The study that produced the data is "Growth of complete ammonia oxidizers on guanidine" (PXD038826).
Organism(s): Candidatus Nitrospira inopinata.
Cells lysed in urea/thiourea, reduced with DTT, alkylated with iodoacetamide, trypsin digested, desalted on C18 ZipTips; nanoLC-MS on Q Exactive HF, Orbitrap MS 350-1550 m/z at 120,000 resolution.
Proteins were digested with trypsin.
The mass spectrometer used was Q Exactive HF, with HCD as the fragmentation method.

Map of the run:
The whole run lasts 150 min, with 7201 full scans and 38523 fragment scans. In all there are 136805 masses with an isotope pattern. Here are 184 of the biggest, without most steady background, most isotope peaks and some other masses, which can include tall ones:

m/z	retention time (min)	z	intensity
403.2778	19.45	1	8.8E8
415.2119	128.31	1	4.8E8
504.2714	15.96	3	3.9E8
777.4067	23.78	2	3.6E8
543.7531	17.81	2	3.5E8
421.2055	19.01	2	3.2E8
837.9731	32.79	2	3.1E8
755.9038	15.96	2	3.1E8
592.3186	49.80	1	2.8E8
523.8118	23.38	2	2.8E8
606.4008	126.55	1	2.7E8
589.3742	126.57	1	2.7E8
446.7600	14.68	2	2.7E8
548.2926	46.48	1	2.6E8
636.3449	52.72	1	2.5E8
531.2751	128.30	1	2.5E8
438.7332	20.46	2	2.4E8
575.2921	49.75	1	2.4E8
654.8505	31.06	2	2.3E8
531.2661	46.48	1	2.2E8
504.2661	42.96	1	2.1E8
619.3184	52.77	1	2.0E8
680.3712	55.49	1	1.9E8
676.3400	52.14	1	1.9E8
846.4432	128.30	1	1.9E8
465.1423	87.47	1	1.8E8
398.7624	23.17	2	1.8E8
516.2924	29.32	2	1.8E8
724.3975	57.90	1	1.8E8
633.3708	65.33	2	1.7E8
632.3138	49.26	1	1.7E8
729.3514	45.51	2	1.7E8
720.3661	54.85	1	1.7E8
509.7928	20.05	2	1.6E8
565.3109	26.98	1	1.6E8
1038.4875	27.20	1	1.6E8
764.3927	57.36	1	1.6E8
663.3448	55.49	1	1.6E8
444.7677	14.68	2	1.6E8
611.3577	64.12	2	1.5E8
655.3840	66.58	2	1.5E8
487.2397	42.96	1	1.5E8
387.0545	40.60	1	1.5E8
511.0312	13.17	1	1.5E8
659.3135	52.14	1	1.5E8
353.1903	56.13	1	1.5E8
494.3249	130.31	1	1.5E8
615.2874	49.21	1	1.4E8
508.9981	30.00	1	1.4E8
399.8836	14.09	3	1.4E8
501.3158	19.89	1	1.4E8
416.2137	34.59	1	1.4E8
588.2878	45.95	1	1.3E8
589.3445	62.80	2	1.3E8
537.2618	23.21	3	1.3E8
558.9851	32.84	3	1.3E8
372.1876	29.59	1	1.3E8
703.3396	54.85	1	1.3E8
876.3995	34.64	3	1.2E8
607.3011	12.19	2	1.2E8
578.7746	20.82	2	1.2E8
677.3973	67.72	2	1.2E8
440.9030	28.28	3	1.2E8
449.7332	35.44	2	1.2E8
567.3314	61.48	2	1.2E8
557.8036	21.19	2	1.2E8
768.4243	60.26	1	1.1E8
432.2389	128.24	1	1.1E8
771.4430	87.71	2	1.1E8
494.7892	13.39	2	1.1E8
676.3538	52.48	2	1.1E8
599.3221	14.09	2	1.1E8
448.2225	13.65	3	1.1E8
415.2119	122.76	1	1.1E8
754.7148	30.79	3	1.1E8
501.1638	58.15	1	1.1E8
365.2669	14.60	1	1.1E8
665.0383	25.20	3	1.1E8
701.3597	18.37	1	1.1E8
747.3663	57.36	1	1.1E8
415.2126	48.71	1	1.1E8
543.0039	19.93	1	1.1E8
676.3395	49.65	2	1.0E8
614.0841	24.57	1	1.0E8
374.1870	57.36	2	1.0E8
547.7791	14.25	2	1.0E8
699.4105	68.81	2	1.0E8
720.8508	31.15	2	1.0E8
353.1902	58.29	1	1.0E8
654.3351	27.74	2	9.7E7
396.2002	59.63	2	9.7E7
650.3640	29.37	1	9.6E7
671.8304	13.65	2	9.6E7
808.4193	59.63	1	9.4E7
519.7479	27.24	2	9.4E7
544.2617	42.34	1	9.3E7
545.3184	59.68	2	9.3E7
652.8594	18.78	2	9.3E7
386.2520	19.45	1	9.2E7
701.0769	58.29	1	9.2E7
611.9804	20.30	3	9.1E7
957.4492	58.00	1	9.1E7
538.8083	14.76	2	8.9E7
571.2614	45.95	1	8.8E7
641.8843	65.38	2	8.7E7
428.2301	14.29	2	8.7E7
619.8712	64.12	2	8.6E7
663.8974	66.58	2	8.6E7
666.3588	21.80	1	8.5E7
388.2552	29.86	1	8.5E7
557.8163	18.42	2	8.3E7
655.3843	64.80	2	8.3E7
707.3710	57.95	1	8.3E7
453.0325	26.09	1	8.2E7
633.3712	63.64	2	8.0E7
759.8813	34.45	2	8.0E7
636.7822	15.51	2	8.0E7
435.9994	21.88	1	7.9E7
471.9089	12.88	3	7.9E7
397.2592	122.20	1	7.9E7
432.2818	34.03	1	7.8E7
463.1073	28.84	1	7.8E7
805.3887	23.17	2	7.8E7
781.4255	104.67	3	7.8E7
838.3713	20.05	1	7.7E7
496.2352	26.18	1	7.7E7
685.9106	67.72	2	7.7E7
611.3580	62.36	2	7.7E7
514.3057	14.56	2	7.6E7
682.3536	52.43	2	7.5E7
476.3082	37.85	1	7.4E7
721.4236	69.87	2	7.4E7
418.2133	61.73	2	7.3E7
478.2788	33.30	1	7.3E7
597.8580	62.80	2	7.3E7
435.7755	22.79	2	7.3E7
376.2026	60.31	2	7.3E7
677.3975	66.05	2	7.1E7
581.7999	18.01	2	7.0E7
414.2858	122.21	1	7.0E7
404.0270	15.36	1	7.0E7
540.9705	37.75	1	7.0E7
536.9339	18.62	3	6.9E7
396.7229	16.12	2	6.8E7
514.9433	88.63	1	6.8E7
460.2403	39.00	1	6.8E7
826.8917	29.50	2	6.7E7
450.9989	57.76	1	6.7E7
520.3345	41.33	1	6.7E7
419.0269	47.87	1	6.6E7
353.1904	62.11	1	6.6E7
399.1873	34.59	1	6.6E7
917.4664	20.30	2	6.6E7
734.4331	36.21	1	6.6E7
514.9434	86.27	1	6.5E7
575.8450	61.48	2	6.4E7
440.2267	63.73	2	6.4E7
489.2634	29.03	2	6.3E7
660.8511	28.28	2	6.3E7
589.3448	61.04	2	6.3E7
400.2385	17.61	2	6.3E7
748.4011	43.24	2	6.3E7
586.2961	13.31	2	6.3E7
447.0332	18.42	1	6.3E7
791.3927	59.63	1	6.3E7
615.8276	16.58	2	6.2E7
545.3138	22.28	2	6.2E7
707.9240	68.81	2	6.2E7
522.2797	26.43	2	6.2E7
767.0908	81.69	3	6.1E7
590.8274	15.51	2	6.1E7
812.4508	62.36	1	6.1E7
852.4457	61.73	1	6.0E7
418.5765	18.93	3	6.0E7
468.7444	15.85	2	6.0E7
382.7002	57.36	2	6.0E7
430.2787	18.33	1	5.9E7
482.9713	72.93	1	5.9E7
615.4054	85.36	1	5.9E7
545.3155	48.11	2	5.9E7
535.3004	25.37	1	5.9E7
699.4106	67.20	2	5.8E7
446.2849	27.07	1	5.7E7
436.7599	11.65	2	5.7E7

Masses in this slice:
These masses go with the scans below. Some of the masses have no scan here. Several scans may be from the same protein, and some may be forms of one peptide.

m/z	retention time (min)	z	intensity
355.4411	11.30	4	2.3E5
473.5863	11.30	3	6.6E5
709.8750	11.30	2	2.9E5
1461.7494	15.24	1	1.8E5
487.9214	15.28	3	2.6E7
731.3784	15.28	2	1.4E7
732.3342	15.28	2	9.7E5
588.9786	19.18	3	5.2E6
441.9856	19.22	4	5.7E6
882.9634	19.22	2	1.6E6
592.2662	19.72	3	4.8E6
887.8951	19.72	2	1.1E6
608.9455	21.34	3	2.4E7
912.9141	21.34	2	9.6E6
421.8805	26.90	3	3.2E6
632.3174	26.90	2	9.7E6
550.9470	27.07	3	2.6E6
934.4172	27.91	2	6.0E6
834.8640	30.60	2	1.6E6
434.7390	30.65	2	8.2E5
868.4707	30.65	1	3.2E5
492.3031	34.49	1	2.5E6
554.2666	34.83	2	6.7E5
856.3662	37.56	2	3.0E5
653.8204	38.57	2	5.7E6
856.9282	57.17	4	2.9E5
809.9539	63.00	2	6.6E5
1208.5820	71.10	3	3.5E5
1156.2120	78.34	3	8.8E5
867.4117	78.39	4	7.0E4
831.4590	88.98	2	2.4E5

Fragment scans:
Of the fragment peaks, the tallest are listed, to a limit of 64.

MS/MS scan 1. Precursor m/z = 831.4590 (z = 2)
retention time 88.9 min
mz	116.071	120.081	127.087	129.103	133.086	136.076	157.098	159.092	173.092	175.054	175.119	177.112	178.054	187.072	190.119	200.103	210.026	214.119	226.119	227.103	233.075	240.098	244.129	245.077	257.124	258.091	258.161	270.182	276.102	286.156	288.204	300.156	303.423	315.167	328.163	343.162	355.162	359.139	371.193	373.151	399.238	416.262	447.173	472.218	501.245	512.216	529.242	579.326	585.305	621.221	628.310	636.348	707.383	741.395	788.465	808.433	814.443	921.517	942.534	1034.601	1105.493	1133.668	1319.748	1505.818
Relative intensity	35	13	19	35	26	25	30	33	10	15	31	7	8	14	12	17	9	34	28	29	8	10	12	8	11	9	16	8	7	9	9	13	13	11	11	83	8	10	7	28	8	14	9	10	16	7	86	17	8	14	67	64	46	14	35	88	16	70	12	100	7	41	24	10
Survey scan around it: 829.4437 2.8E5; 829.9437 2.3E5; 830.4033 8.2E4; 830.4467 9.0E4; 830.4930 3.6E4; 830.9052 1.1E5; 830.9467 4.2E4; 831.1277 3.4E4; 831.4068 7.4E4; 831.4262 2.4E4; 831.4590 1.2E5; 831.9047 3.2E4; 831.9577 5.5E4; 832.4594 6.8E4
Assignment: (+43.01)-IGEWVLLTAGYQLR [0.90]
Labelled peaks: 129.10 is a1, 136.08 is imm. Y, 157.10 is b1, 159.09 is imm. W, 173.09 is internal TA, 175.12 is y1, 187.07 is internal GE, 214.12 is b2, 258.16 is internal WV-CO, 286.16 is internal WV, 288.20 is y2, 315.17 is a3, 343.16 is b3, 373.15 is internal GEW, 399.24 is y3-NH3, 416.26 is y3, 472.22 is internal GEWV, 501.25 is a4, 529.24 is b4, 579.33 is y4, 628.31 is b5, 636.35 is y5, 707.38 is y6, 741.40 is b6, 808.43 is y7, 921.52 is y8, 1034.60 is y9, 1133.67 is y10, 1319.75 is y11, 1505.82 is y13

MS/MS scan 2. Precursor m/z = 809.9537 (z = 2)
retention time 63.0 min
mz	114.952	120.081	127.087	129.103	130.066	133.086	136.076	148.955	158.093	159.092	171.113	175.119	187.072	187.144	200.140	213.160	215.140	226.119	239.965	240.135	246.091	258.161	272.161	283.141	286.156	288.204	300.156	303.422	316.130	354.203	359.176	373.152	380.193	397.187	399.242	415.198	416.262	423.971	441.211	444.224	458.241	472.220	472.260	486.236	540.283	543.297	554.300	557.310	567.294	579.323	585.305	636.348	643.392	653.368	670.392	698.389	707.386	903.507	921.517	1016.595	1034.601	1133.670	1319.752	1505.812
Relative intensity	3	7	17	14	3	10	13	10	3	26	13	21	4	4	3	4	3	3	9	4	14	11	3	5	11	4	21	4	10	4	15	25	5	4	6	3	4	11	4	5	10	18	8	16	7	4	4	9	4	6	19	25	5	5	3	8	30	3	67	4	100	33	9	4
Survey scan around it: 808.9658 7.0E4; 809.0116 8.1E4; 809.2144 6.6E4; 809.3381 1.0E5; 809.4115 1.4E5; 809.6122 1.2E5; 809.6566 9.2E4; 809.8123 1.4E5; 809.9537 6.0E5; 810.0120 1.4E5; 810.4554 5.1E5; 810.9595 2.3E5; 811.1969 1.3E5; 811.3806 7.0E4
Against scan 1, the neutral mass is about 43.01 Da lighter. The peaks in common include scan 1's y4, y5, y6, y8, y9, y10, y11 and y13. Shifted by that mass: that scan's b2 to 171.11, b3 to 300.16, b4 to 486.24, b5 to 585.31, b6 to 698.39.
Assignment: IGEWVLLTAGYQLR [0.99]
Labelled peaks: 136.08 is imm. Y, 158.09 is y1-NH3, 159.09 is imm. W, 171.11 is b2, 175.12 is y1, 187.07 is internal GE, 187.14 is internal LT-CO, 213.16 is internal VL, 215.14 is internal LT, 258.16 is internal WV-CO, 272.16 is a3, 286.16 is internal WV, 288.20 is y2, 300.16 is b3, 316.13 is internal EW, 373.15 is internal GEW, 397.19 is internal EWV-H2O, 399.24 is internal WVL, 415.20 is internal EWV, 416.26 is y3, 458.24 is a4, 472.22 is internal GEWV, 486.24 is b4, 557.31 is a5, 567.29 is b5-H2O, 579.32 is y4, 585.31 is b5, 636.35 is y5, 670.39 is a6, 698.39 is b6, 707.39 is y6, 903.51 is y8-H2O, 921.52 is y8, 1016.60 is y9-H2O, 1034.60 is y9, 1133.67 is y10, 1319.75 is y11, 1505.81 is y13

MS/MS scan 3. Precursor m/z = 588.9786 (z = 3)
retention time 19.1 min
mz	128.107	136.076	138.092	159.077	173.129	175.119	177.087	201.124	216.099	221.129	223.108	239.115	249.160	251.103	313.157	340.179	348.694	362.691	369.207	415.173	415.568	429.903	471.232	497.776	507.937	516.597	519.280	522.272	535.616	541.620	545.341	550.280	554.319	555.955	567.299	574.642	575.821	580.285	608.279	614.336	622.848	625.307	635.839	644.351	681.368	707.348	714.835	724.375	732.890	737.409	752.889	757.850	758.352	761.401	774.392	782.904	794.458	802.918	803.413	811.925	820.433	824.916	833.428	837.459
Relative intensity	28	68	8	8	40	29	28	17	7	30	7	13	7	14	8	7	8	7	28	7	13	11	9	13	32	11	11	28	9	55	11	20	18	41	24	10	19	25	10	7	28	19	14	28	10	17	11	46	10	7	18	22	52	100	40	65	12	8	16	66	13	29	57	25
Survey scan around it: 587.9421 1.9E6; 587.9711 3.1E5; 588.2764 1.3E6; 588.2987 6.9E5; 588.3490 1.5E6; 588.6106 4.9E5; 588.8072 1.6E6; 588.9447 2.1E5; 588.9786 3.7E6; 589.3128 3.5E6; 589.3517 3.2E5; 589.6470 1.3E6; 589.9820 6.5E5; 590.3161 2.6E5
Assignment: VTGGYHLK(+43.01)ETGTRFR [0.45]; (+43.01)-VTGGYHLKETGTRFR [0.30]
Labelled peaks for the leading candidate: 136.08 is imm. Y, 173.13 is a2, 175.12 is y1, 201.12 is b2, 216.10 is internal TGG, 369.21 is y6^2, 415.17 is internal GGYH, 519.28 is y8^2, 522.27 is y13^3, 555.96 is y14^3, 575.82 is y9^2, 635.84 is y10-NH3^2, 644.35 is y10^2, 737.41 is y6, 774.39 is y13-NH3^2, 782.90 is y13^2, 824.92 is y14-NH3^2, 833.43 is y14^2

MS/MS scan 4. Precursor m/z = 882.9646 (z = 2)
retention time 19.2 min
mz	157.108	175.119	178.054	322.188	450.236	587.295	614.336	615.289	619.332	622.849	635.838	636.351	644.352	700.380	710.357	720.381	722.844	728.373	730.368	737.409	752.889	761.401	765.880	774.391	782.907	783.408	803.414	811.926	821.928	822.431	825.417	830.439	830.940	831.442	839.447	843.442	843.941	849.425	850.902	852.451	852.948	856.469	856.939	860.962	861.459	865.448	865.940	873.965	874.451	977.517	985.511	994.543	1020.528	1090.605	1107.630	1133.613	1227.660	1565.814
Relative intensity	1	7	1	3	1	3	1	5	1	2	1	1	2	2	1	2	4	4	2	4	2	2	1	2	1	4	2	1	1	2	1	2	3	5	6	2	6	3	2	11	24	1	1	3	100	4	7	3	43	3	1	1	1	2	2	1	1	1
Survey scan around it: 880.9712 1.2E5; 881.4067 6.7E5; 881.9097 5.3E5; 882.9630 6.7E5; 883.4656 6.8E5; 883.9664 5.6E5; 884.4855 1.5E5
Assignment: (+43.01)-VTGGYHLKETGTRFR [0.80]; VTGGYHLK(+43.01)ETGTRFR [0.05]
Labelled peaks for the leading candidate: 157.11 is y1-H2O, 175.12 is y1, 322.19 is y2, 614.34 is y10-NH3^2, 619.33 is y5-NH3, 622.85 is y10^2, 720.38 is y6-NH3, 737.41 is y6, 752.89 is y13-NH3^2, 761.40 is y13^2, 803.41 is y14-NH3^2, 811.93 is y14^2, 849.43 is y7-NH3, 873.97 is precursor-H2O^2, 874.45 is precursor-NH3^2, 977.52 is y8-NH3, 994.54 is y8, 1090.61 is y9-NH3, 1107.63 is y9, 1227.66 is y10-NH3

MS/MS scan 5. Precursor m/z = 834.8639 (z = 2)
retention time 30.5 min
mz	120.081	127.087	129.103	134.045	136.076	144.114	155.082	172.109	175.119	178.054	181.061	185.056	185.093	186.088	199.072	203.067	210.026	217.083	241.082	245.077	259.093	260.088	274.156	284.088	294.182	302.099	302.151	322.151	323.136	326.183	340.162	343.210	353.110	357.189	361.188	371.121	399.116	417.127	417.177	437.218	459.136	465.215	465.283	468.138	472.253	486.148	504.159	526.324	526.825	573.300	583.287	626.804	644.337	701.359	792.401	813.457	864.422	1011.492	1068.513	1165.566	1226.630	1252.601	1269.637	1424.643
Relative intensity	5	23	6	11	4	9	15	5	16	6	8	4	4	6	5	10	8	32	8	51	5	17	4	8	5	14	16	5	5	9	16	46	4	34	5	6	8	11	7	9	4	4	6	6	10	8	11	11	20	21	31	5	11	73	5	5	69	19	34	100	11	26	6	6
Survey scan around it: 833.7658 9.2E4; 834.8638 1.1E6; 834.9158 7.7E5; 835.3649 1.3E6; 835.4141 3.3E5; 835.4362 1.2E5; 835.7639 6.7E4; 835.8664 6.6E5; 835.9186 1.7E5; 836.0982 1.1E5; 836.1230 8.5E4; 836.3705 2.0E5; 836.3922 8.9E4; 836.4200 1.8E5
Assignment: DEGDSPGFYGATEPAR [0.99]
Labelled peaks: 120.08 is imm. F, 127.09 is internal PG-CO, 136.08 is imm. Y, 155.08 is internal PG, 175.12 is y1, 185.06 is internal DS-H2O, 185.09 is internal SP, 203.07 is internal DS, 217.08 is a2, 245.08 is b2, 260.09 is internal GDS, 284.09 is b3-H2O, 302.10 is b3, 302.15 is internal PGF, 326.18 is y3-NH3, 343.21 is y3, 399.12 is b4-H2O, 417.13 is b4, 465.22 is internal PGFY, 472.25 is y4, 486.15 is b5-H2O, 504.16 is b5, 573.30 is y5, 583.29 is y11^2, 626.80 is y12^2, 644.34 is y6, 701.36 is y7, 864.42 is y8, 1011.49 is y9, 1068.51 is y10, 1165.57 is y11, 1252.60 is y12, 1424.64 is y14

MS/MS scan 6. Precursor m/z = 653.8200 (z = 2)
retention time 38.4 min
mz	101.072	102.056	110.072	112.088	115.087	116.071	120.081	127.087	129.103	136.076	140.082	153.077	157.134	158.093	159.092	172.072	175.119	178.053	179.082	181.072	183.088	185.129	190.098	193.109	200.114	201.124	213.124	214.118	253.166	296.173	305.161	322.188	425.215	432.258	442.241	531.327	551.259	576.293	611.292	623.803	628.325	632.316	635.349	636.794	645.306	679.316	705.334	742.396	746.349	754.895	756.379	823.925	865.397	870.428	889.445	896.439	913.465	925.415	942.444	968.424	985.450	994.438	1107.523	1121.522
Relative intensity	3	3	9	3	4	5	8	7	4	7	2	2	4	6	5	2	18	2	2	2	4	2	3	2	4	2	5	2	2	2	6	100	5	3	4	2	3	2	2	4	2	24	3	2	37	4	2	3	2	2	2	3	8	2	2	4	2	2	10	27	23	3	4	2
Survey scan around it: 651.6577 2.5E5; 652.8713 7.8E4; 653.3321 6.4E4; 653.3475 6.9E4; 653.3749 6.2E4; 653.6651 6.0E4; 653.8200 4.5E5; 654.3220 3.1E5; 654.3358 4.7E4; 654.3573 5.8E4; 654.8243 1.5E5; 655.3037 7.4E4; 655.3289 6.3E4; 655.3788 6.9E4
Assignment: (+43.01)-RLEWQNDFR [0.90]
Labelled peaks: 101.07 is imm. Q, 102.06 is imm. E, 112.09 is imm. R-NH3, 120.08 is imm. F, 158.09 is y1-NH3, 159.09 is imm. W, 175.12 is y1, 200.11 is b1, 296.17 is b2-NH3, 305.16 is y2-NH3, 322.19 is y2, 425.22 is b3-NH3, 442.24 is b3, 551.26 is y4, 611.29 is b4-NH3, 628.33 is b4, 645.31 is precursor-NH3^2, 679.32 is y5, 756.38 is b5, 865.40 is y6, 870.43 is b6, 968.42 is b7-NH3, 985.45 is b7, 994.44 is y7, 1107.52 is y8

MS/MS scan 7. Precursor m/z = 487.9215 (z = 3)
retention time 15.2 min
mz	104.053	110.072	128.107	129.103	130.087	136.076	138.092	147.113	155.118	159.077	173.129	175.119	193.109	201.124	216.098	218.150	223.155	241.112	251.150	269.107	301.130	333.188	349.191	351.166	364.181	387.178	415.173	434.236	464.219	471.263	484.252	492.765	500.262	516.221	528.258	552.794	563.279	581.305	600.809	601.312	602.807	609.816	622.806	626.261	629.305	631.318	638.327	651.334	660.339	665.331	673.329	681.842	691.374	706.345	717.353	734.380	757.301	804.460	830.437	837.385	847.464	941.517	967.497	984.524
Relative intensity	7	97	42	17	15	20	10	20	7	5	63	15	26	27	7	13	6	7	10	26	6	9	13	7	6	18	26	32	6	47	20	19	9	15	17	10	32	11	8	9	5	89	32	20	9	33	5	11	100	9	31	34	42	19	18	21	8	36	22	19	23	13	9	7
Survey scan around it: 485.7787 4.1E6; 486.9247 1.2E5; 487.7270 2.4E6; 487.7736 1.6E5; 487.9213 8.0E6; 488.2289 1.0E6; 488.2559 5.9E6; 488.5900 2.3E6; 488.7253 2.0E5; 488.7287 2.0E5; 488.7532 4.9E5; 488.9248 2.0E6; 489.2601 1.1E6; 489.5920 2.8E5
Assignment: (+43.01)-VTGGYHLKETGTR [0.55]; VTGGYHLK(+43.01)ETGTR [0.20]
Labelled peaks for the leading candidate: 110.07 is imm. H, 136.08 is imm. Y, 159.08 is internal TG, 175.12 is y1, 216.10 is internal TGG, 223.16 is internal HL-CO, 251.15 is internal HL, 301.13 is internal YH, 333.19 is y3, 415.17 is internal GGYH, 434.24 is y4, 471.26 is y8^2, 552.79 is y9^2, 563.28 is y5, 581.31 is y10^2, 600.81 is y11-H2O^2, 601.31 is y11-H2O^2 M+1, 609.82 is y11^2, 651.33 is y12-H2O^2, 660.34 is y12^2, 691.37 is y6, 804.46 is y7, 941.52 is y8

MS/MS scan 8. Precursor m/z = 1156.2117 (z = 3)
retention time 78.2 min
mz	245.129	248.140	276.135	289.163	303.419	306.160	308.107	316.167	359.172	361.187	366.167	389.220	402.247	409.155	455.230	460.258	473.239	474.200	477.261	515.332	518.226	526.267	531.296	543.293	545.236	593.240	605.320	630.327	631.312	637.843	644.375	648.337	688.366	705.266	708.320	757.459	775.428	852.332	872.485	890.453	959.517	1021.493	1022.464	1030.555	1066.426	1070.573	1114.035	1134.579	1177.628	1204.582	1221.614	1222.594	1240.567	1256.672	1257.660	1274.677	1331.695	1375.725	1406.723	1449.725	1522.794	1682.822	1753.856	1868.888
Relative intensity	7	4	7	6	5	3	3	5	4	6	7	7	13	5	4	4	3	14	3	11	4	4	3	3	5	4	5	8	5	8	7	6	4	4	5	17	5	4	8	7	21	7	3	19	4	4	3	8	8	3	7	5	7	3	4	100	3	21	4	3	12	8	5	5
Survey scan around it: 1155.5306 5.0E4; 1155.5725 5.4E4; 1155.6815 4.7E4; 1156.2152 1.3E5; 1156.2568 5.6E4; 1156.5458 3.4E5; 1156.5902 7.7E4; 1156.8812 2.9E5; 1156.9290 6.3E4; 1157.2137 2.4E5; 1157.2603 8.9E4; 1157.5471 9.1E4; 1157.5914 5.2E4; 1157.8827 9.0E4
Assignment: QFITASPTSC(+57.02)FPNFDAC(+57.02)FTPFASDLEILNR [0.99]
Labelled peaks: 245.13 is internal FP, 248.14 is a2, 276.14 is b2, 289.16 is y2, 308.11 is internal C(+57.02)F, 316.17 is internal PFA, 359.17 is internal FPN, 389.22 is b3, 402.25 is y3, 409.16 is internal C(+57.02)FT, 473.24 is b4-NH3, 474.20 is internal PNFD, 515.33 is y4, 518.23 is internal PFASD, 543.29 is b5-H2O, 545.24 is internal PNFDA, 593.24 is internal PTSC(+57.02)F, 630.33 is b6-H2O, 631.31 is b6-NH3, 637.84 is y11^2, 644.38 is y5, 648.34 is b6, 688.37 is y12^2, 705.27 is internal PNFDAC(+57.02), 757.46 is y6, 872.49 is y7, 959.52 is y8, 1030.56 is y9, 1114.04 is y19^2, 1177.63 is y10, 1240.57 is b11, 1256.67 is y11-H2O, 1257.66 is y11-NH3, 1274.68 is y11, 1375.73 is y12, 1522.79 is y13, 1682.82 is y14, 1753.86 is y15, 1868.89 is y16

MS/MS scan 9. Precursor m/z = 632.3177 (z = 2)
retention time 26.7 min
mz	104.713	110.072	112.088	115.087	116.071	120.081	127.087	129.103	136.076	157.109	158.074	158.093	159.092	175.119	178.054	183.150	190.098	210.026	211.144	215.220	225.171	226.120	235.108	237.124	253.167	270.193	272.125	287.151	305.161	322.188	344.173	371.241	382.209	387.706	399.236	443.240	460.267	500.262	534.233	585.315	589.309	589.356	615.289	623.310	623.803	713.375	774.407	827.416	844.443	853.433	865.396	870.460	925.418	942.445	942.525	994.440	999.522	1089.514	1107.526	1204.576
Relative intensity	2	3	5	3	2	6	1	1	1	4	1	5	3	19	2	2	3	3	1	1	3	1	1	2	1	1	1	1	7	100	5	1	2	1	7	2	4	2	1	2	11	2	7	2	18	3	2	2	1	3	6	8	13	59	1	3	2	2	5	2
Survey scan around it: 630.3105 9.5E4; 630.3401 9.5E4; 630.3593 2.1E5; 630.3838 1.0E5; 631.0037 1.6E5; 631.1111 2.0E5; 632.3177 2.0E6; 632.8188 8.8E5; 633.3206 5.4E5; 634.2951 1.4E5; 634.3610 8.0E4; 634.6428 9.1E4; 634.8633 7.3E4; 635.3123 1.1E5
Against scan 6, this peptide measures about 43.00 Da lighter. Shared peaks include scan 6's y1, y2, y6, y7 and y8. Moved by the same mass: scan 6's b3 to 399.24, b4 to 585.32, b5 to 713.38, b6 to 827.42, b7 to 942.45.
Assignment: RLEWQNDFR [0.99]
Labelled peaks: 112.09 is imm. R-NH3, 120.08 is imm. F, 157.11 is y1-H2O, 158.09 is y1-NH3, 159.09 is imm. W, 175.12 is y1, 253.17 is b2-NH3, 270.19 is b2, 305.16 is y2-NH3, 322.19 is y2, 371.24 is a3, 382.21 is b3-NH3, 399.24 is b3, 534.23 is y4-NH3, 585.32 is b4, 623.31 is precursor-H2O^2, 623.80 is precursor-NH3^2, 713.38 is b5, 827.42 is b6, 865.40 is y6, 925.42 is b7-NH3, 942.45 is b7, 994.44 is y7, 1089.51 is b8, 1107.53 is y8

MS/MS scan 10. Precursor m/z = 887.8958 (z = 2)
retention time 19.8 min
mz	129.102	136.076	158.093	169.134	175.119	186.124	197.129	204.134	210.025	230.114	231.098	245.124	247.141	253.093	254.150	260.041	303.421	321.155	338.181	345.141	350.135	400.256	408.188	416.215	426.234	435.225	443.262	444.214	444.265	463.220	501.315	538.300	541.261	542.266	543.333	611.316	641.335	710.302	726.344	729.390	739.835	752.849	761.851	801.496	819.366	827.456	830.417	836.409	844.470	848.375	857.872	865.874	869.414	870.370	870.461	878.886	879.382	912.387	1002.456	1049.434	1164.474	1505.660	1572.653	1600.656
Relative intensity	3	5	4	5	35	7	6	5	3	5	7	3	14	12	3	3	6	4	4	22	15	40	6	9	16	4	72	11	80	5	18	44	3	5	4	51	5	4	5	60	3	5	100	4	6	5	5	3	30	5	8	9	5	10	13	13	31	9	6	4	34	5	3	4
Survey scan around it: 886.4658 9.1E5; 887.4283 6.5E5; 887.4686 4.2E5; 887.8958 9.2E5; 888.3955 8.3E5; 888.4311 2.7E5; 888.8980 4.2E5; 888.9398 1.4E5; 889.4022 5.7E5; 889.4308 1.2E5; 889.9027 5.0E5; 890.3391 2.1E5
Assignment: HDSYNRFEDATTYR [0.99]
Labelled peaks: 136.08 is imm. Y, 158.09 is y1-NH3, 175.12 is y1, 253.09 is b2, 321.16 is y2-NH3, 338.18 is y2, 611.32 is y5, 710.30 is b12-H2O^2, 726.34 is y6, 752.85 is y12-H2O^2, 761.85 is y12^2, 819.37 is y13^2, 878.89 is precursor-H2O^2, 879.38 is precursor-NH3^2, 1002.46 is y8, 1164.47 is b9, 1505.66 is y12-NH3, 1600.66 is b13

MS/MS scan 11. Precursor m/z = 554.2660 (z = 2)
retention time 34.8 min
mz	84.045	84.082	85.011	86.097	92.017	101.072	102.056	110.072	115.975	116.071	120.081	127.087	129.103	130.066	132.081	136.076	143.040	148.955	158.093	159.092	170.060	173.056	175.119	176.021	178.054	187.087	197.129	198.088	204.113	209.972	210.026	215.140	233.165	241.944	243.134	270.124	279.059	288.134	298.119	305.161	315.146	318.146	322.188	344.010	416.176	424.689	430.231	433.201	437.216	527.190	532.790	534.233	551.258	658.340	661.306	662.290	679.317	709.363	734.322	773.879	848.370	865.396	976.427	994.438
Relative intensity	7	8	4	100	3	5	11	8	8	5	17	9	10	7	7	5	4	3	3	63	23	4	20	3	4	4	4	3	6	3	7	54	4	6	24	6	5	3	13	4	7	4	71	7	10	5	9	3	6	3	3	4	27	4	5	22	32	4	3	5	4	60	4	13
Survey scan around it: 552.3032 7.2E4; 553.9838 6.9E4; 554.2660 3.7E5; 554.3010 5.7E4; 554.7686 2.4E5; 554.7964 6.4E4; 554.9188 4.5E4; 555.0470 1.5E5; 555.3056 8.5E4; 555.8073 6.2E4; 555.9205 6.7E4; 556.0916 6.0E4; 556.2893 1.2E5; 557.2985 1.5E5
Compared with scan 9, the neutral mass is about 156.10 Da lighter. Recurring here: that scan's y1, y2, y6 and y7. Moved by the same mass: scan 9's b3 to 243.13 (b2 here).
Assignment: LEWQNDFR [0.99]
Labelled peaks: 84.05 is imm. E-H2O, 86.10 is imm. L/I, 101.07 is imm. Q, 102.06 is imm. E, 120.08 is imm. F, 158.09 is y1-NH3, 159.09 is imm. W, 175.12 is y1, 215.14 is a2, 243.13 is b2, 305.16 is y2-NH3, 315.15 is internal WQ, 322.19 is y2, 424.69 is y6-NH3^2, 433.20 is y6^2, 437.22 is y3, 534.23 is y4-NH3, 551.26 is y4, 661.31 is y5-H2O, 662.29 is y5-NH3, 679.32 is y5, 848.37 is y6-NH3, 865.40 is y6, 976.43 is y7-H2O, 994.44 is y7

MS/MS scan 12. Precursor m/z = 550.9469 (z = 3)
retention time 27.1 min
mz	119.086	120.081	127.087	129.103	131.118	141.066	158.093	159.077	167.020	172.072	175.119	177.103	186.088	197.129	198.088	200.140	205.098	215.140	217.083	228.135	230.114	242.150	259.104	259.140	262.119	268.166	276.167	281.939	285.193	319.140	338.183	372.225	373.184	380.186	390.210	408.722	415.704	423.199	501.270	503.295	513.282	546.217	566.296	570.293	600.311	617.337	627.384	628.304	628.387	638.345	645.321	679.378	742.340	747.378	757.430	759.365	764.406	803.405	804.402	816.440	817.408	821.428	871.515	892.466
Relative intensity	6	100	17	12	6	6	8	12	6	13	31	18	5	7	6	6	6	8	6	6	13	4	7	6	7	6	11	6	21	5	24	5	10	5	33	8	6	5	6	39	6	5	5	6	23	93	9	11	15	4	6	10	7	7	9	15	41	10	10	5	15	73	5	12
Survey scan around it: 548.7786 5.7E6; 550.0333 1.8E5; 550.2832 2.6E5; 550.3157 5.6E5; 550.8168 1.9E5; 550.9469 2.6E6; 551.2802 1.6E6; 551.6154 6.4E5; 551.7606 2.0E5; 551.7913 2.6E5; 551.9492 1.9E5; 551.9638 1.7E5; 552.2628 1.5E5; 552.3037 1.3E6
Assignment: (+43.01)-LKSESGNAGFNLNTR [0.60]; LK(+43.01)SESGNAGFNLNTR [0.30]
Labelled peaks for the leading candidate: 120.08 is imm. F, 129.10 is a1, 158.09 is y1-NH3, 172.07 is internal GN, 175.12 is y1, 177.10 is internal GF-CO, 186.09 is internal NA, 200.14 is internal NL-CO, 205.10 is internal GF, 217.08 is internal SE, 228.14 is internal NL, 259.10 is internal SGN, 259.14 is y2-NH3, 262.12 is internal FN, 268.17 is b2-NH3, 276.17 is y2, 285.19 is b2, 319.14 is internal GFN, 372.23 is b3, 373.18 is y3-NH3, 380.19 is b7^2, 390.21 is y3, 415.70 is b8^2, 501.27 is b4, 503.30 is y4, 570.29 is b5-H2O, 600.31 is y5-NH3, 617.34 is y5, 645.32 is b6, 742.34 is b7-NH3, 747.38 is y6-NH3, 759.37 is b7, 764.41 is y6, 804.40 is y7-NH3, 821.43 is y7, 892.47 is y8

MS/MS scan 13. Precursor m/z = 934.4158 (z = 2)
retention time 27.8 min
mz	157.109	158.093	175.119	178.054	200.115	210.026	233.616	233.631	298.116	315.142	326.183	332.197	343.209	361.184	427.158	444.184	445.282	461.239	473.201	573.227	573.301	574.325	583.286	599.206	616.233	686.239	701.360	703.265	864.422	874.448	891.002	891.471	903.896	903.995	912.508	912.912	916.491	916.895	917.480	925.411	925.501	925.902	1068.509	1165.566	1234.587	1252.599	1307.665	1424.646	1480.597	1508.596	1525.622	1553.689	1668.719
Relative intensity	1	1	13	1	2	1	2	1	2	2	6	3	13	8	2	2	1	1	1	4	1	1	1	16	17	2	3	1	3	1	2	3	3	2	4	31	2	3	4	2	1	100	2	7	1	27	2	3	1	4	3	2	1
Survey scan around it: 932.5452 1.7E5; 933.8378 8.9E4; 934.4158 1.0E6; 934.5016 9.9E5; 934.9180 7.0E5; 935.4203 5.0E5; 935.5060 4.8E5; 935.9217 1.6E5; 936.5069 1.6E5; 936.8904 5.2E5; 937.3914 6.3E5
Relative to scan 5, the neutral mass is about 199.10 Da heavier. The peaks in common include scan 5's y5, y7, y8, y10, y11, y11^2, y12 and y14. Shifted by that mass: scan 5's b2 to 444.18 (b3 here), b4 to 616.23 (b5 here), b5 to 703.27 (b6 here).
Assignment: (+43.01)-RDEGDSPGFYGATEPAR [0.90]
Labelled peaks: 157.11 is y1-H2O, 158.09 is y1-NH3, 175.12 is y1, 200.12 is b1, 298.12 is b2-NH3, 315.14 is b2, 326.18 is y3-NH3, 343.21 is y3, 427.16 is b3-NH3, 444.18 is b3, 573.30 is y5, 583.29 is y11^2, 599.21 is b5-NH3, 616.23 is b5, 686.24 is b6-NH3, 701.36 is y7, 703.27 is b6, 864.42 is y8, 925.41 is precursor-H2O^2, 925.90 is precursor-NH3^2, 1068.51 is y10, 1165.57 is y11, 1234.59 is y12-H2O, 1252.60 is y12, 1424.65 is y14, 1508.60 is b14-NH3, 1525.62 is b14, 1553.69 is y15, 1668.72 is y16

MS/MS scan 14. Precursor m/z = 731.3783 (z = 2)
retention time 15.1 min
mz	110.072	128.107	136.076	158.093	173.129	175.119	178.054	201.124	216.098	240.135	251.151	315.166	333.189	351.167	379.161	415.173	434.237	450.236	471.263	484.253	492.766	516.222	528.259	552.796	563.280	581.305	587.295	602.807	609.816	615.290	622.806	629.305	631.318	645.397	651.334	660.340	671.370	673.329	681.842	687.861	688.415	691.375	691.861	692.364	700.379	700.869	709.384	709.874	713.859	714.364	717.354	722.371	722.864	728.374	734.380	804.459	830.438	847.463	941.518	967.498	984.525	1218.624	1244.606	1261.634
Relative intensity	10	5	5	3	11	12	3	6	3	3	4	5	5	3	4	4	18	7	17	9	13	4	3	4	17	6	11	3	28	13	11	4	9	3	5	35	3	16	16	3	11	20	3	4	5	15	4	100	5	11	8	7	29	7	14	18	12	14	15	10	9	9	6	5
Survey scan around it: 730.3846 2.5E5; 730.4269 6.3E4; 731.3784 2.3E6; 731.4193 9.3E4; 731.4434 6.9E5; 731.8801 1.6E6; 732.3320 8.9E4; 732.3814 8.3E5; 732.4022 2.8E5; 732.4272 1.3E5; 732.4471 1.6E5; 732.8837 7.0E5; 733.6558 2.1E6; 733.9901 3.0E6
Assignment: VTGGYHLK(+43.01)ETGTR [0.90]
Labelled peaks: 110.07 is imm. H, 136.08 is imm. Y, 158.09 is y1-NH3, 173.13 is a2, 175.12 is y1, 201.12 is b2, 216.10 is internal TGG, 240.14 is b3-H2O, 251.15 is internal HL, 315.17 is b4, 333.19 is y3, 379.16 is internal TGGY, 415.17 is internal GGYH, 434.24 is y4, 484.25 is y8-NH3^2, 492.77 is y8^2, 563.28 is y5, 587.30 is a6, 602.81 is y10^2, 615.29 is b6, 622.81 is y11-NH3^2, 631.32 is y11^2, 673.33 is y12-NH3^2, 681.84 is y12^2, 700.38 is a7, 717.35 is y6-NH3, 722.37 is precursor-H2O^2, 722.86 is precursor-NH3^2, 728.37 is b7, 734.38 is y6, 830.44 is y7-NH3, 847.46 is y7, 967.50 is y8-NH3, 984.53 is y8, 1244.61 is y11-NH3, 1261.63 is y11

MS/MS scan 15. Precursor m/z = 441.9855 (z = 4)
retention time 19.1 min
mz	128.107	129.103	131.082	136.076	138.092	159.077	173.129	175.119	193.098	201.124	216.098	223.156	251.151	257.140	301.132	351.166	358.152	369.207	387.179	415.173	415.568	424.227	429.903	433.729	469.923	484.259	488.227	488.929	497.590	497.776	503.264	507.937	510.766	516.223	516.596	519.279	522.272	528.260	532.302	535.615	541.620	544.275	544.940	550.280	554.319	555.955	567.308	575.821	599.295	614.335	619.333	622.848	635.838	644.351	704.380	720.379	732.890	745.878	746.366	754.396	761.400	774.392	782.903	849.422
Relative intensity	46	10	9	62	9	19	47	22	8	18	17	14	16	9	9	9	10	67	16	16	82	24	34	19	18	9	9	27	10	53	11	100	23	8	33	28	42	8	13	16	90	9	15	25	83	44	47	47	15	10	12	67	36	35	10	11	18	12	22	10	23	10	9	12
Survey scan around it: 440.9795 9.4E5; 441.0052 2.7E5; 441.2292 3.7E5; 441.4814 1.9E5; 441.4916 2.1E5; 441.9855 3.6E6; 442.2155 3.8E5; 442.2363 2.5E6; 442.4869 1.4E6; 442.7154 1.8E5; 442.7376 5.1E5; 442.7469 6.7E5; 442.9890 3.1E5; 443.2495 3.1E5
Relative to scan 14, the neutral mass is about 303.17 Da heavier. Recurring here: that scan's b2 and y1. Shifted by that mass, divided by the ion's charge: scan 14's y8^2 to 644.35 (y10^2 here), y10^2 to 754.40 (y12^2 here), y11^2 to 782.90 (y13^2 here).
Assignment: VTGGYHLK(+43.01)ETGTRFR [0.70]; (+43.01)-VTGGYHLKETGTRFR [0.10]
Labelled peaks for the leading candidate: 136.08 is imm. Y, 173.13 is a2, 175.12 is y1, 201.12 is b2, 216.10 is internal TGG, 358.15 is internal GYH, 369.21 is y6^2, 415.17 is internal GGYH, 429.90 is y10^3, 433.73 is y7^2, 484.26 is y11^3, 503.26 is y12^3, 510.77 is y8-NH3^2, 519.28 is y8^2, 522.27 is y13^3, 555.96 is y14^3, 567.31 is y9-NH3^2, 575.82 is y9^2, 619.33 is y5-NH3, 635.84 is y10-NH3^2, 644.35 is y10^2, 720.38 is y6-NH3, 745.88 is y12-NH3^2, 754.40 is y12^2, 774.39 is y13-NH3^2, 782.90 is y13^2, 849.42 is y7-NH3

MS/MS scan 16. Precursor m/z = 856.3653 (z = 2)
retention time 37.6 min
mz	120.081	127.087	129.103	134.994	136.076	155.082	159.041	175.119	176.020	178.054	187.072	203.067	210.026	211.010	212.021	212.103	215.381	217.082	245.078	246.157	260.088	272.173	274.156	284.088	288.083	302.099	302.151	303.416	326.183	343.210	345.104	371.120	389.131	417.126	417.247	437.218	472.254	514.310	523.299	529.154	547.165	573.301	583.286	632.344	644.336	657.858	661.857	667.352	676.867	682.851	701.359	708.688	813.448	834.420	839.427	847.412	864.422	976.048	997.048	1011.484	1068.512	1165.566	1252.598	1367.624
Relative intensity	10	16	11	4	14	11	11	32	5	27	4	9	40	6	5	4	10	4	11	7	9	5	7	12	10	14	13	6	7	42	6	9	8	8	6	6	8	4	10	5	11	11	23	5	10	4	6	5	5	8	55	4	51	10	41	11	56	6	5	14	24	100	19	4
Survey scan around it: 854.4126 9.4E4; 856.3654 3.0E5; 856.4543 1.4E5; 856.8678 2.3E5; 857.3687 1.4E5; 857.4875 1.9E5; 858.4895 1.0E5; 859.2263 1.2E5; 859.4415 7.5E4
Against scan 5, this peptide measures about 43.00 Da heavier. The peaks in common include that scan's y6, y7, y8, y9, y10, y11, y11^2 and y12. Moved by the same mass: that scan's b2 to 288.08, b3 to 345.10, b5 to 547.17.
Assignment: (+43.01)-DEGDSPGFYGATEPAR [0.85]
Labelled peaks: 120.08 is imm. F, 127.09 is internal PG-CO, 136.08 is imm. Y, 155.08 is internal PG, 159.04 is b1, 175.12 is y1, 187.07 is internal EG, 203.07 is internal DS, 246.16 is y2, 260.09 is a2, 284.09 is internal EGD-H2O, 288.08 is b2, 302.10 is internal EGD, 302.15 is internal PGF, 326.18 is y3-NH3, 343.21 is y3, 345.10 is b3, 389.13 is internal EGDS, 472.25 is y4, 529.15 is b5-H2O, 547.17 is b5, 573.30 is y5, 583.29 is y11^2, 644.34 is y6, 701.36 is y7, 864.42 is y8, 1011.48 is y9, 1068.51 is y10, 1165.57 is y11, 1252.60 is y12, 1367.62 is y13

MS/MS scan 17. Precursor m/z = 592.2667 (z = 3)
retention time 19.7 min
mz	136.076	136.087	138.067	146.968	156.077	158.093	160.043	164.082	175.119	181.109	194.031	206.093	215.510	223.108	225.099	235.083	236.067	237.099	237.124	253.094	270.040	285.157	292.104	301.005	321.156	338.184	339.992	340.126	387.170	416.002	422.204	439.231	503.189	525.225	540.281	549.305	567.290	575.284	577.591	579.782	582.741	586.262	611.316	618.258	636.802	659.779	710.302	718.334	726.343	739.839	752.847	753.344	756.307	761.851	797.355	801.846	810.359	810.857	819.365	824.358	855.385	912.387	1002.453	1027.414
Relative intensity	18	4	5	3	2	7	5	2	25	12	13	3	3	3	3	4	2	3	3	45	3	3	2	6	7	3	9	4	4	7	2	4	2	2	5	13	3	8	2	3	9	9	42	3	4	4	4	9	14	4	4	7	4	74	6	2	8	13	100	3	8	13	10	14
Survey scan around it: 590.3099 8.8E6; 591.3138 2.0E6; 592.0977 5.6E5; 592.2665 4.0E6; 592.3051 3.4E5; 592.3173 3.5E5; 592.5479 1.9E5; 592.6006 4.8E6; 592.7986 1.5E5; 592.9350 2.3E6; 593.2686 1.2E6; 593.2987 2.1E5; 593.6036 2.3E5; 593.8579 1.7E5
Same neutral mass as scan 10, at another charge and at about the same time. The peaks in common include that scan's b2, y1, y2, y5, y6, y8, y12^2 and y13^2.
Assignment: HDSYNRFEDATTYR [0.99]
Labelled peaks: 136.08 is imm. Y, 158.09 is y1-NH3, 175.12 is y1, 225.10 is a2, 235.08 is b2-H2O, 253.09 is b2, 321.16 is y2-NH3, 338.18 is y2, 340.13 is b3, 387.17 is b6^2, 422.20 is y3-NH3, 439.23 is y3, 503.19 is b4, 525.23 is b8^2, 540.28 is y4, 579.78 is y9^2, 582.74 is b9^2, 586.26 is precursor-H2O^3, 611.32 is y5, 618.26 is b10^2, 636.80 is y10^2, 659.78 is b11-H2O^2, 710.30 is b12-H2O^2, 718.33 is y11^2, 726.34 is y6, 752.85 is y12-H2O^2, 753.34 is y12-NH3^2, 756.31 is b6-NH3, 761.85 is y12^2, 810.36 is y13-H2O^2, 810.86 is y13-NH3^2, 819.37 is y13^2, 855.39 is y7, 1002.45 is y8

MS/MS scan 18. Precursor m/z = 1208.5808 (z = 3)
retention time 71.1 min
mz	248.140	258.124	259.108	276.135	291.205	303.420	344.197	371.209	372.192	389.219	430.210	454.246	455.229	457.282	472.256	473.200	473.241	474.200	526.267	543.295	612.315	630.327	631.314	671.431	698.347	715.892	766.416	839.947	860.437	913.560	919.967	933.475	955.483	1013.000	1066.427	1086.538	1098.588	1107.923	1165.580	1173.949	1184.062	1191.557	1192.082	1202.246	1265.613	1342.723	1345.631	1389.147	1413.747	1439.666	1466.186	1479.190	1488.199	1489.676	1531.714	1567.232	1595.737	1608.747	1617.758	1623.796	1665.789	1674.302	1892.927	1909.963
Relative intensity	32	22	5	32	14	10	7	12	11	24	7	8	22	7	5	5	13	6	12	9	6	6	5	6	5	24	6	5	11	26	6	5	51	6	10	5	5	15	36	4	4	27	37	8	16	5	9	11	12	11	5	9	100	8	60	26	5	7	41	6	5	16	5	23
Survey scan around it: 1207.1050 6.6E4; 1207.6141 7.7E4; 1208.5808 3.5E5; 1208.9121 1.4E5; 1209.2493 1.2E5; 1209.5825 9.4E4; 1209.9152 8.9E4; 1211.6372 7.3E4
Assignment: QFITASPTSC(+57.02)FPNFDAC(+57.02)FTPFASDLEILNRR picked at isotope +1 [0.99]
Labelled peaks: 248.14 is a2, 258.12 is b2-H2O, 259.11 is b2-NH3, 276.14 is b2, 371.21 is b3-H2O, 372.19 is b3-NH3, 389.22 is b3, 457.28 is y7^2, 472.26 is b4-H2O, 473.24 is b4-NH3, 474.20 is internal PNFD, 543.30 is b5-H2O, 630.33 is b6-H2O, 631.31 is b6-NH3, 671.43 is y5, 715.89 is y12^2, 766.42 is y13^2, 839.95 is y14^2, 913.56 is y7, 919.97 is y15^2, 933.48 is b9, 955.48 is y16^2, 1013.00 is y17^2, 1086.54 is y18^2, 1098.59 is y9-NH3, 1192.08 is y20^2, 1202.25 is precursor-H2O^3, 1265.61 is y21^2, 1345.63 is y22^2, 1389.15 is y23^2, 1413.75 is y12-NH3, 1439.67 is y24^2, 1479.19 is y25-H2O^2, 1488.20 is y25^2, 1531.71 is y26^2, 1567.23 is y27^2, 1608.75 is y28-H2O^2, 1617.76 is y28^2, 1665.79 is y29-NH3^2, 1674.30 is y29^2, 1892.93 is y16-NH3, 1909.96 is y16

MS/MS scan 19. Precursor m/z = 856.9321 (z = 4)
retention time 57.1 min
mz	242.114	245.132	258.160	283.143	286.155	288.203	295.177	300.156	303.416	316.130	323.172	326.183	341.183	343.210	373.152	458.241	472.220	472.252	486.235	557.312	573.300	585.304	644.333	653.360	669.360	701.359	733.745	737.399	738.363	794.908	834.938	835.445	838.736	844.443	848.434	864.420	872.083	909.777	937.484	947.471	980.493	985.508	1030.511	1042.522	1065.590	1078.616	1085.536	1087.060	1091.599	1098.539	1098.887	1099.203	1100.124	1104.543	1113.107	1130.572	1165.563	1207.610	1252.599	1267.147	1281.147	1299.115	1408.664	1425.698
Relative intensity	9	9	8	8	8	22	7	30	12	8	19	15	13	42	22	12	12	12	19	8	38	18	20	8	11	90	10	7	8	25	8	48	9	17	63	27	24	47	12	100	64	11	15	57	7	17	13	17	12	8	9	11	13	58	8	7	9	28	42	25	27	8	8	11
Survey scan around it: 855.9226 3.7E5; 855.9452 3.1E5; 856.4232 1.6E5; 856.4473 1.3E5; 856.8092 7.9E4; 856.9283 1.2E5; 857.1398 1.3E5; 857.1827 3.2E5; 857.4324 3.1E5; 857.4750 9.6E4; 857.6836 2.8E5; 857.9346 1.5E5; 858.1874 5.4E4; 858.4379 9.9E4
Relative to scan 5, the neutral mass is about 1755.99 Da heavier. Recurring here: that scan's y3, y4, y5, y6, y7, y8, y11 and y12.
Assignment: IGEWVLLTAGYQLRRDEGDSPGFYGATEPAR [0.99]
Labelled peaks: 242.11 is internal SPG, 258.16 is internal WV-CO, 286.16 is internal WV, 300.16 is b3, 316.13 is internal EW, 326.18 is y3-NH3, 343.21 is y3, 373.15 is internal GEW, 458.24 is a4, 472.22 is internal GEWV, 472.25 is y4, 486.24 is b4, 557.31 is a5, 573.30 is y5, 585.30 is b5, 644.33 is y6, 701.36 is y7, 864.42 is y8, 872.08 is y24^3, 909.78 is y25^3, 947.47 is y26^3, 980.49 is y27^3, 1042.52 is y28^3, 1085.54 is y29^3, 1087.06 is b19^2, 1104.54 is y30^3, 1130.57 is b20^2, 1165.56 is y11, 1207.61 is b22^2, 1252.60 is y12, 1281.15 is b23^2, 1299.12 is y24-NH3^2

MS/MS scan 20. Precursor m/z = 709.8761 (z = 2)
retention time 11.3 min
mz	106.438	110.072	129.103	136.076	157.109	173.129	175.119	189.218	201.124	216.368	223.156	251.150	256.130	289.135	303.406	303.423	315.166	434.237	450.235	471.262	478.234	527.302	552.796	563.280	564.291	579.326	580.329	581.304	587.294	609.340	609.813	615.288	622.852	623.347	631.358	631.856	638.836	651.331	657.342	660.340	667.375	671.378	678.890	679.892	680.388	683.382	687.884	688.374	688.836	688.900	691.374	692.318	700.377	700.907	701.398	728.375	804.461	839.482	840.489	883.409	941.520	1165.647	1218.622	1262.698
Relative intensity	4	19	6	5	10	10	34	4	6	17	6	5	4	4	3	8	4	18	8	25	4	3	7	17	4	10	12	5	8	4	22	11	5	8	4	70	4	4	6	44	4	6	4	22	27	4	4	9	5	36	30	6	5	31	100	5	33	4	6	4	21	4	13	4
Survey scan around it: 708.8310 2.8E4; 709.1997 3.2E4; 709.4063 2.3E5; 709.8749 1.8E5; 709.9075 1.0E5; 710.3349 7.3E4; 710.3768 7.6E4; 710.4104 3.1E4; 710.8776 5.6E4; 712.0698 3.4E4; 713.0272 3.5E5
Against scan 14, the neutral mass is about 43.00 Da lighter. Recurring here: scan 14's b2, b4, b6, b7, y1, y4 and y5. Moved by the same mass, divided by the ion's charge: scan 14's y6 to 691.37, y7 to 804.46, y8 to 941.52, y8^2 to 471.26, y10^2 to 581.30.
Assignment: VTGGYHLKETGTR [0.99]
Labelled peaks: 110.07 is imm. H, 136.08 is imm. Y, 157.11 is y1-H2O, 173.13 is a2, 175.12 is y1, 201.12 is b2, 223.16 is internal HL-CO, 251.15 is internal HL, 315.17 is b4, 434.24 is y4, 450.24 is a5, 471.26 is y8^2, 478.23 is b5, 552.80 is y9^2, 563.28 is y5, 581.30 is y10^2, 587.29 is a6, 609.81 is y11^2, 615.29 is b6, 651.33 is y12-H2O^2, 660.34 is y12^2, 691.37 is y6, 700.38 is a7, 728.38 is b7, 804.46 is y7, 941.52 is y8, 1218.62 is y11

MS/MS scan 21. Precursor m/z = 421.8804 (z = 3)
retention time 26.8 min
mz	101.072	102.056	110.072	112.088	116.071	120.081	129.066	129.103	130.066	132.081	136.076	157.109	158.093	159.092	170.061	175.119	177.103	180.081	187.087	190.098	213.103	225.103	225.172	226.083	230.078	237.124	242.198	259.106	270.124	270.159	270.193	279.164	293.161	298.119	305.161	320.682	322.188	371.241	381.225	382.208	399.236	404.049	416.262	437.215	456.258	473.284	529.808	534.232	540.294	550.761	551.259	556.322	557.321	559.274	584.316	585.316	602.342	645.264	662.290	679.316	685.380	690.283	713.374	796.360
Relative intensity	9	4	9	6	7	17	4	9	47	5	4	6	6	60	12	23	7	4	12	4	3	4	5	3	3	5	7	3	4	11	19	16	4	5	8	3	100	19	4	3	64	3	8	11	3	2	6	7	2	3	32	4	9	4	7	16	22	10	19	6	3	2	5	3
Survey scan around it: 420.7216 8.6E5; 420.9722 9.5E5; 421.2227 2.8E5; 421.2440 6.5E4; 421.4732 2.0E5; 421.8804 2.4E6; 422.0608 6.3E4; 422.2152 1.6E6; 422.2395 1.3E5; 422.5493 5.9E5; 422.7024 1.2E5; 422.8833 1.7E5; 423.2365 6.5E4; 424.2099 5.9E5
Same neutral mass as scan 9, at another charge and at about the same time. Shared peaks include scan 9's b2, b3, b4, b5, y1 and y2.
Assignment: RLEWQNDFR [0.99]
Labelled peaks: 101.07 is imm. Q, 102.06 is imm. E, 112.09 is imm. R-NH3, 120.08 is imm. F, 157.11 is y1-H2O, 158.09 is y1-NH3, 159.09 is imm. W, 175.12 is y1, 230.08 is internal ND, 242.20 is a2, 270.19 is b2, 293.16 is b4^2, 305.16 is y2-NH3, 322.19 is y2, 371.24 is a3, 381.23 is b3-H2O, 382.21 is b3-NH3, 399.24 is b3, 437.22 is y3, 534.23 is y4-NH3, 551.26 is y4, 557.32 is a4, 585.32 is b4, 662.29 is y5-NH3, 679.32 is y5, 685.38 is a5, 713.37 is b5

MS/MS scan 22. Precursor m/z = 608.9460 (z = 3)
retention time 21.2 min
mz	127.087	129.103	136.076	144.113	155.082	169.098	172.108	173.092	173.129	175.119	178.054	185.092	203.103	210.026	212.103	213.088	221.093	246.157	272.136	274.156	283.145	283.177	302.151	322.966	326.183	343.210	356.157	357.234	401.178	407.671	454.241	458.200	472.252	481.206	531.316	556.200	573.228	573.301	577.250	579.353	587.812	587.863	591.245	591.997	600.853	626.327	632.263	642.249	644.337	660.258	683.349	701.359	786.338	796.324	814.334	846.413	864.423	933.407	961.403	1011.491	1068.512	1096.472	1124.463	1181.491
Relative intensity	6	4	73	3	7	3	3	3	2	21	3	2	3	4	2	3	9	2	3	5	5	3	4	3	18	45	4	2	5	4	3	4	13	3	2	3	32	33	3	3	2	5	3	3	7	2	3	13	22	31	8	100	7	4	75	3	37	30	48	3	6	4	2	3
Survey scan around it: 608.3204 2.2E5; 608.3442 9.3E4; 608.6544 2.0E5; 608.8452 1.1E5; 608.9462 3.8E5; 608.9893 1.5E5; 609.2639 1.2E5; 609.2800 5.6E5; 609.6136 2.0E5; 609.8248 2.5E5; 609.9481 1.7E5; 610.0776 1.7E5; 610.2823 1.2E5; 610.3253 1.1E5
Against scan 13, this peptide measures about 43.00 Da lighter. Shared peaks include that scan's y1, y3, y5, y7, y8 and y10. Shifted by that mass: scan 13's b2 to 272.14, b3 to 401.18, b5 to 573.23, b6 to 660.26.
Assignment: RDEGDSPGFYGATEPAR [0.99]
Labelled peaks: 127.09 is internal PG-CO, 136.08 is imm. Y, 155.08 is internal PG, 169.10 is internal PA, 172.11 is y3^2, 173.09 is internal AT, 175.12 is y1, 185.09 is internal SP, 221.09 is b4-NH3^2, 246.16 is y2, 272.14 is b2, 302.15 is internal PGF, 326.18 is y3-NH3, 343.21 is y3, 401.18 is b3, 407.67 is b8^2, 454.24 is y4-H2O, 458.20 is b4, 472.25 is y4, 481.21 is b9^2, 556.20 is b5-NH3, 573.23 is b5, 573.30 is y5, 591.25 is b11^2, 626.33 is y6-H2O, 632.26 is a6, 642.25 is b6-H2O, 644.34 is y6, 660.26 is b6, 683.35 is y7-H2O, 701.36 is y7, 786.34 is a8, 796.32 is b8-H2O, 814.33 is b8, 846.41 is y8-H2O, 864.42 is y8, 933.41 is a9, 961.40 is b9, 1011.49 is y9, 1068.51 is y10, 1096.47 is a10, 1124.46 is b10, 1181.49 is b11

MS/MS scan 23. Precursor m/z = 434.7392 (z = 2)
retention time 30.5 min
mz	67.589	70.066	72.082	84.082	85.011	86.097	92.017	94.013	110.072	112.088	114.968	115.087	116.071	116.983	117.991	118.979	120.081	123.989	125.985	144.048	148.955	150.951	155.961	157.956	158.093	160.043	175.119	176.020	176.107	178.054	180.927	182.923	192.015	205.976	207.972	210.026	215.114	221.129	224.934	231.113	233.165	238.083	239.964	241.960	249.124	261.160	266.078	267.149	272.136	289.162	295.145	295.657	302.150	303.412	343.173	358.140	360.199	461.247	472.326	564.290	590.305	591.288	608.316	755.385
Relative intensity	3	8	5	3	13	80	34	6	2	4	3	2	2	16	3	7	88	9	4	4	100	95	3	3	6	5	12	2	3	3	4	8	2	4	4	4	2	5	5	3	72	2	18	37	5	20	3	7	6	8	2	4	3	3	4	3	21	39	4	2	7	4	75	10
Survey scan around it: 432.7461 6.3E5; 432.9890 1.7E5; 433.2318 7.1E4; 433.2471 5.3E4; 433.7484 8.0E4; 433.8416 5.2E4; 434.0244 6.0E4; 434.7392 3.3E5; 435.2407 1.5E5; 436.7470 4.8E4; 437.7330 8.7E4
Assignment: LFFTAGGR [0.99]
Labelled peaks: 86.10 is imm. L/I, 112.09 is imm. R-NH3, 120.08 is imm. F, 158.09 is y1-NH3, 175.12 is y1, 215.11 is y2-NH3, 221.13 is internal FT-CO, 231.11 is internal FT-H2O, 233.17 is a2, 249.12 is internal FT, 261.16 is b2, 267.15 is internal FF-CO, 272.14 is y3-NH3, 289.16 is y3, 295.15 is internal FF, 295.66 is y6-H2O^2, 343.17 is y4-NH3, 360.20 is y4, 461.25 is y5, 590.31 is y6-H2O, 591.29 is y6-NH3, 608.32 is y6, 755.39 is y7

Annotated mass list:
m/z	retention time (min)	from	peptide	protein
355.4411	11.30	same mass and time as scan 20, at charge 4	VTGGYHLKETGTR	Putative Vitamin B12 transporter BtuB (A0A0S4L0I7)
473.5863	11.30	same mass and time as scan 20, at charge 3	VTGGYHLKETGTR	Putative Vitamin B12 transporter BtuB (A0A0S4L0I7)
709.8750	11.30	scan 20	VTGGYHLKETGTR	Putative Vitamin B12 transporter BtuB (A0A0S4L0I7)
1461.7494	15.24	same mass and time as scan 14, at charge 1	VTGGYHLK(+43.01)ETGTR	Putative Vitamin B12 transporter BtuB (A0A0S4L0I7)
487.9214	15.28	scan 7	(+43.01)-VTGGYHLKETGTR (uncertain)	Putative Vitamin B12 transporter BtuB (A0A0S4L0I7), if the peptide is right
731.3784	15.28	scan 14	VTGGYHLK(+43.01)ETGTR	Putative Vitamin B12 transporter BtuB (A0A0S4L0I7)
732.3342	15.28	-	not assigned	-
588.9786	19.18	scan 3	VTGGYHLK(+43.01)ETGTRFR (only a guess)	Putative Vitamin B12 transporter BtuB (A0A0S4L0I7), if the peptide is right
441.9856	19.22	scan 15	VTGGYHLK(+43.01)ETGTRFR (uncertain)	Putative Vitamin B12 transporter BtuB (A0A0S4L0I7), if the peptide is right
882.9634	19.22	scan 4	(+43.01)-VTGGYHLKETGTRFR (site uncertain)	Putative Vitamin B12 transporter BtuB (A0A0S4L0I7)
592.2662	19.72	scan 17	HDSYNRFEDATTYR	Putative Vitamin B12 transporter BtuB (A0A0S4L0I7)
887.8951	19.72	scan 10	HDSYNRFEDATTYR	Putative Vitamin B12 transporter BtuB (A0A0S4L0I7)
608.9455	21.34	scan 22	RDEGDSPGFYGATEPAR	Putative Vitamin B12 transporter BtuB (A0A0S4L0I7)
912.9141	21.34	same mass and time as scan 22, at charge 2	RDEGDSPGFYGATEPAR	Putative Vitamin B12 transporter BtuB (A0A0S4L0I7)
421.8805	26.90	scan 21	RLEWQNDFR	Putative Vitamin B12 transporter BtuB (A0A0S4L0I7)
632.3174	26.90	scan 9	RLEWQNDFR	Putative Vitamin B12 transporter BtuB (A0A0S4L0I7)
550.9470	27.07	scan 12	(+43.01)-LKSESGNAGFNLNTR (site uncertain)	Putative Vitamin B12 transporter BtuB (A0A0S4L0I7)
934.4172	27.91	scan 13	(+43.01)-RDEGDSPGFYGATEPAR	Putative Vitamin B12 transporter BtuB (A0A0S4L0I7)
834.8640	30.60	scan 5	DEGDSPGFYGATEPAR	Putative Vitamin B12 transporter BtuB (A0A0S4L0I7)
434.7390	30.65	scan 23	LFFTAGGR	Putative Vitamin B12 transporter BtuB (A0A0S4L0I7)
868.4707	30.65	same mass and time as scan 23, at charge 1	LFFTAGGR	Putative Vitamin B12 transporter BtuB (A0A0S4L0I7)
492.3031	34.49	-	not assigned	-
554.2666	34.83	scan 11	LEWQNDFR	Putative Vitamin B12 transporter BtuB (A0A0S4L0I7)
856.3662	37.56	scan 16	(+43.01)-DEGDSPGFYGATEPAR	Putative Vitamin B12 transporter BtuB (A0A0S4L0I7)
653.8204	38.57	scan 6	(+43.01)-RLEWQNDFR	Putative Vitamin B12 transporter BtuB (A0A0S4L0I7)
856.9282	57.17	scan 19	IGEWVLLTAGYQLRRDEGDSPGFYGATEPAR	Putative Vitamin B12 transporter BtuB (A0A0S4L0I7)
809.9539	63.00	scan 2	IGEWVLLTAGYQLR	Putative Vitamin B12 transporter BtuB (A0A0S4L0I7)
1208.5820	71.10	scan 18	QFITASPTSC(+57.02)FPNFDAC(+57.02)FTPFASDLEILNRR picked at isotope +1	Putative Vitamin B12 transporter BtuB (A0A0S4L0I7)
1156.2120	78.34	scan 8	QFITASPTSC(+57.02)FPNFDAC(+57.02)FTPFASDLEILNR	Putative Vitamin B12 transporter BtuB (A0A0S4L0I7)
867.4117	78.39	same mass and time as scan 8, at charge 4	QFITASPTSC(+57.02)FPNFDAC(+57.02)FTPFASDLEILNR	Putative Vitamin B12 transporter BtuB (A0A0S4L0I7)
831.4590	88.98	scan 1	(+43.01)-IGEWVLLTAGYQLR	Putative Vitamin B12 transporter BtuB (A0A0S4L0I7)

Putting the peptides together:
- Scans 1, 2, 4, 5, 6, 8, 9, 10, 11, 12, 13, 14, 16, 17, 18, 19, 20, 21, 22 and 23: 13 peptides of Putative Vitamin B12 transporter BtuB (NITINOP_2550, A0A0S4L0I7, Candidatus Nitrospira). These scans cover residues 311-395 and 414-450 of its 680 residues. Scans 3, 7 and 15 may belong here too.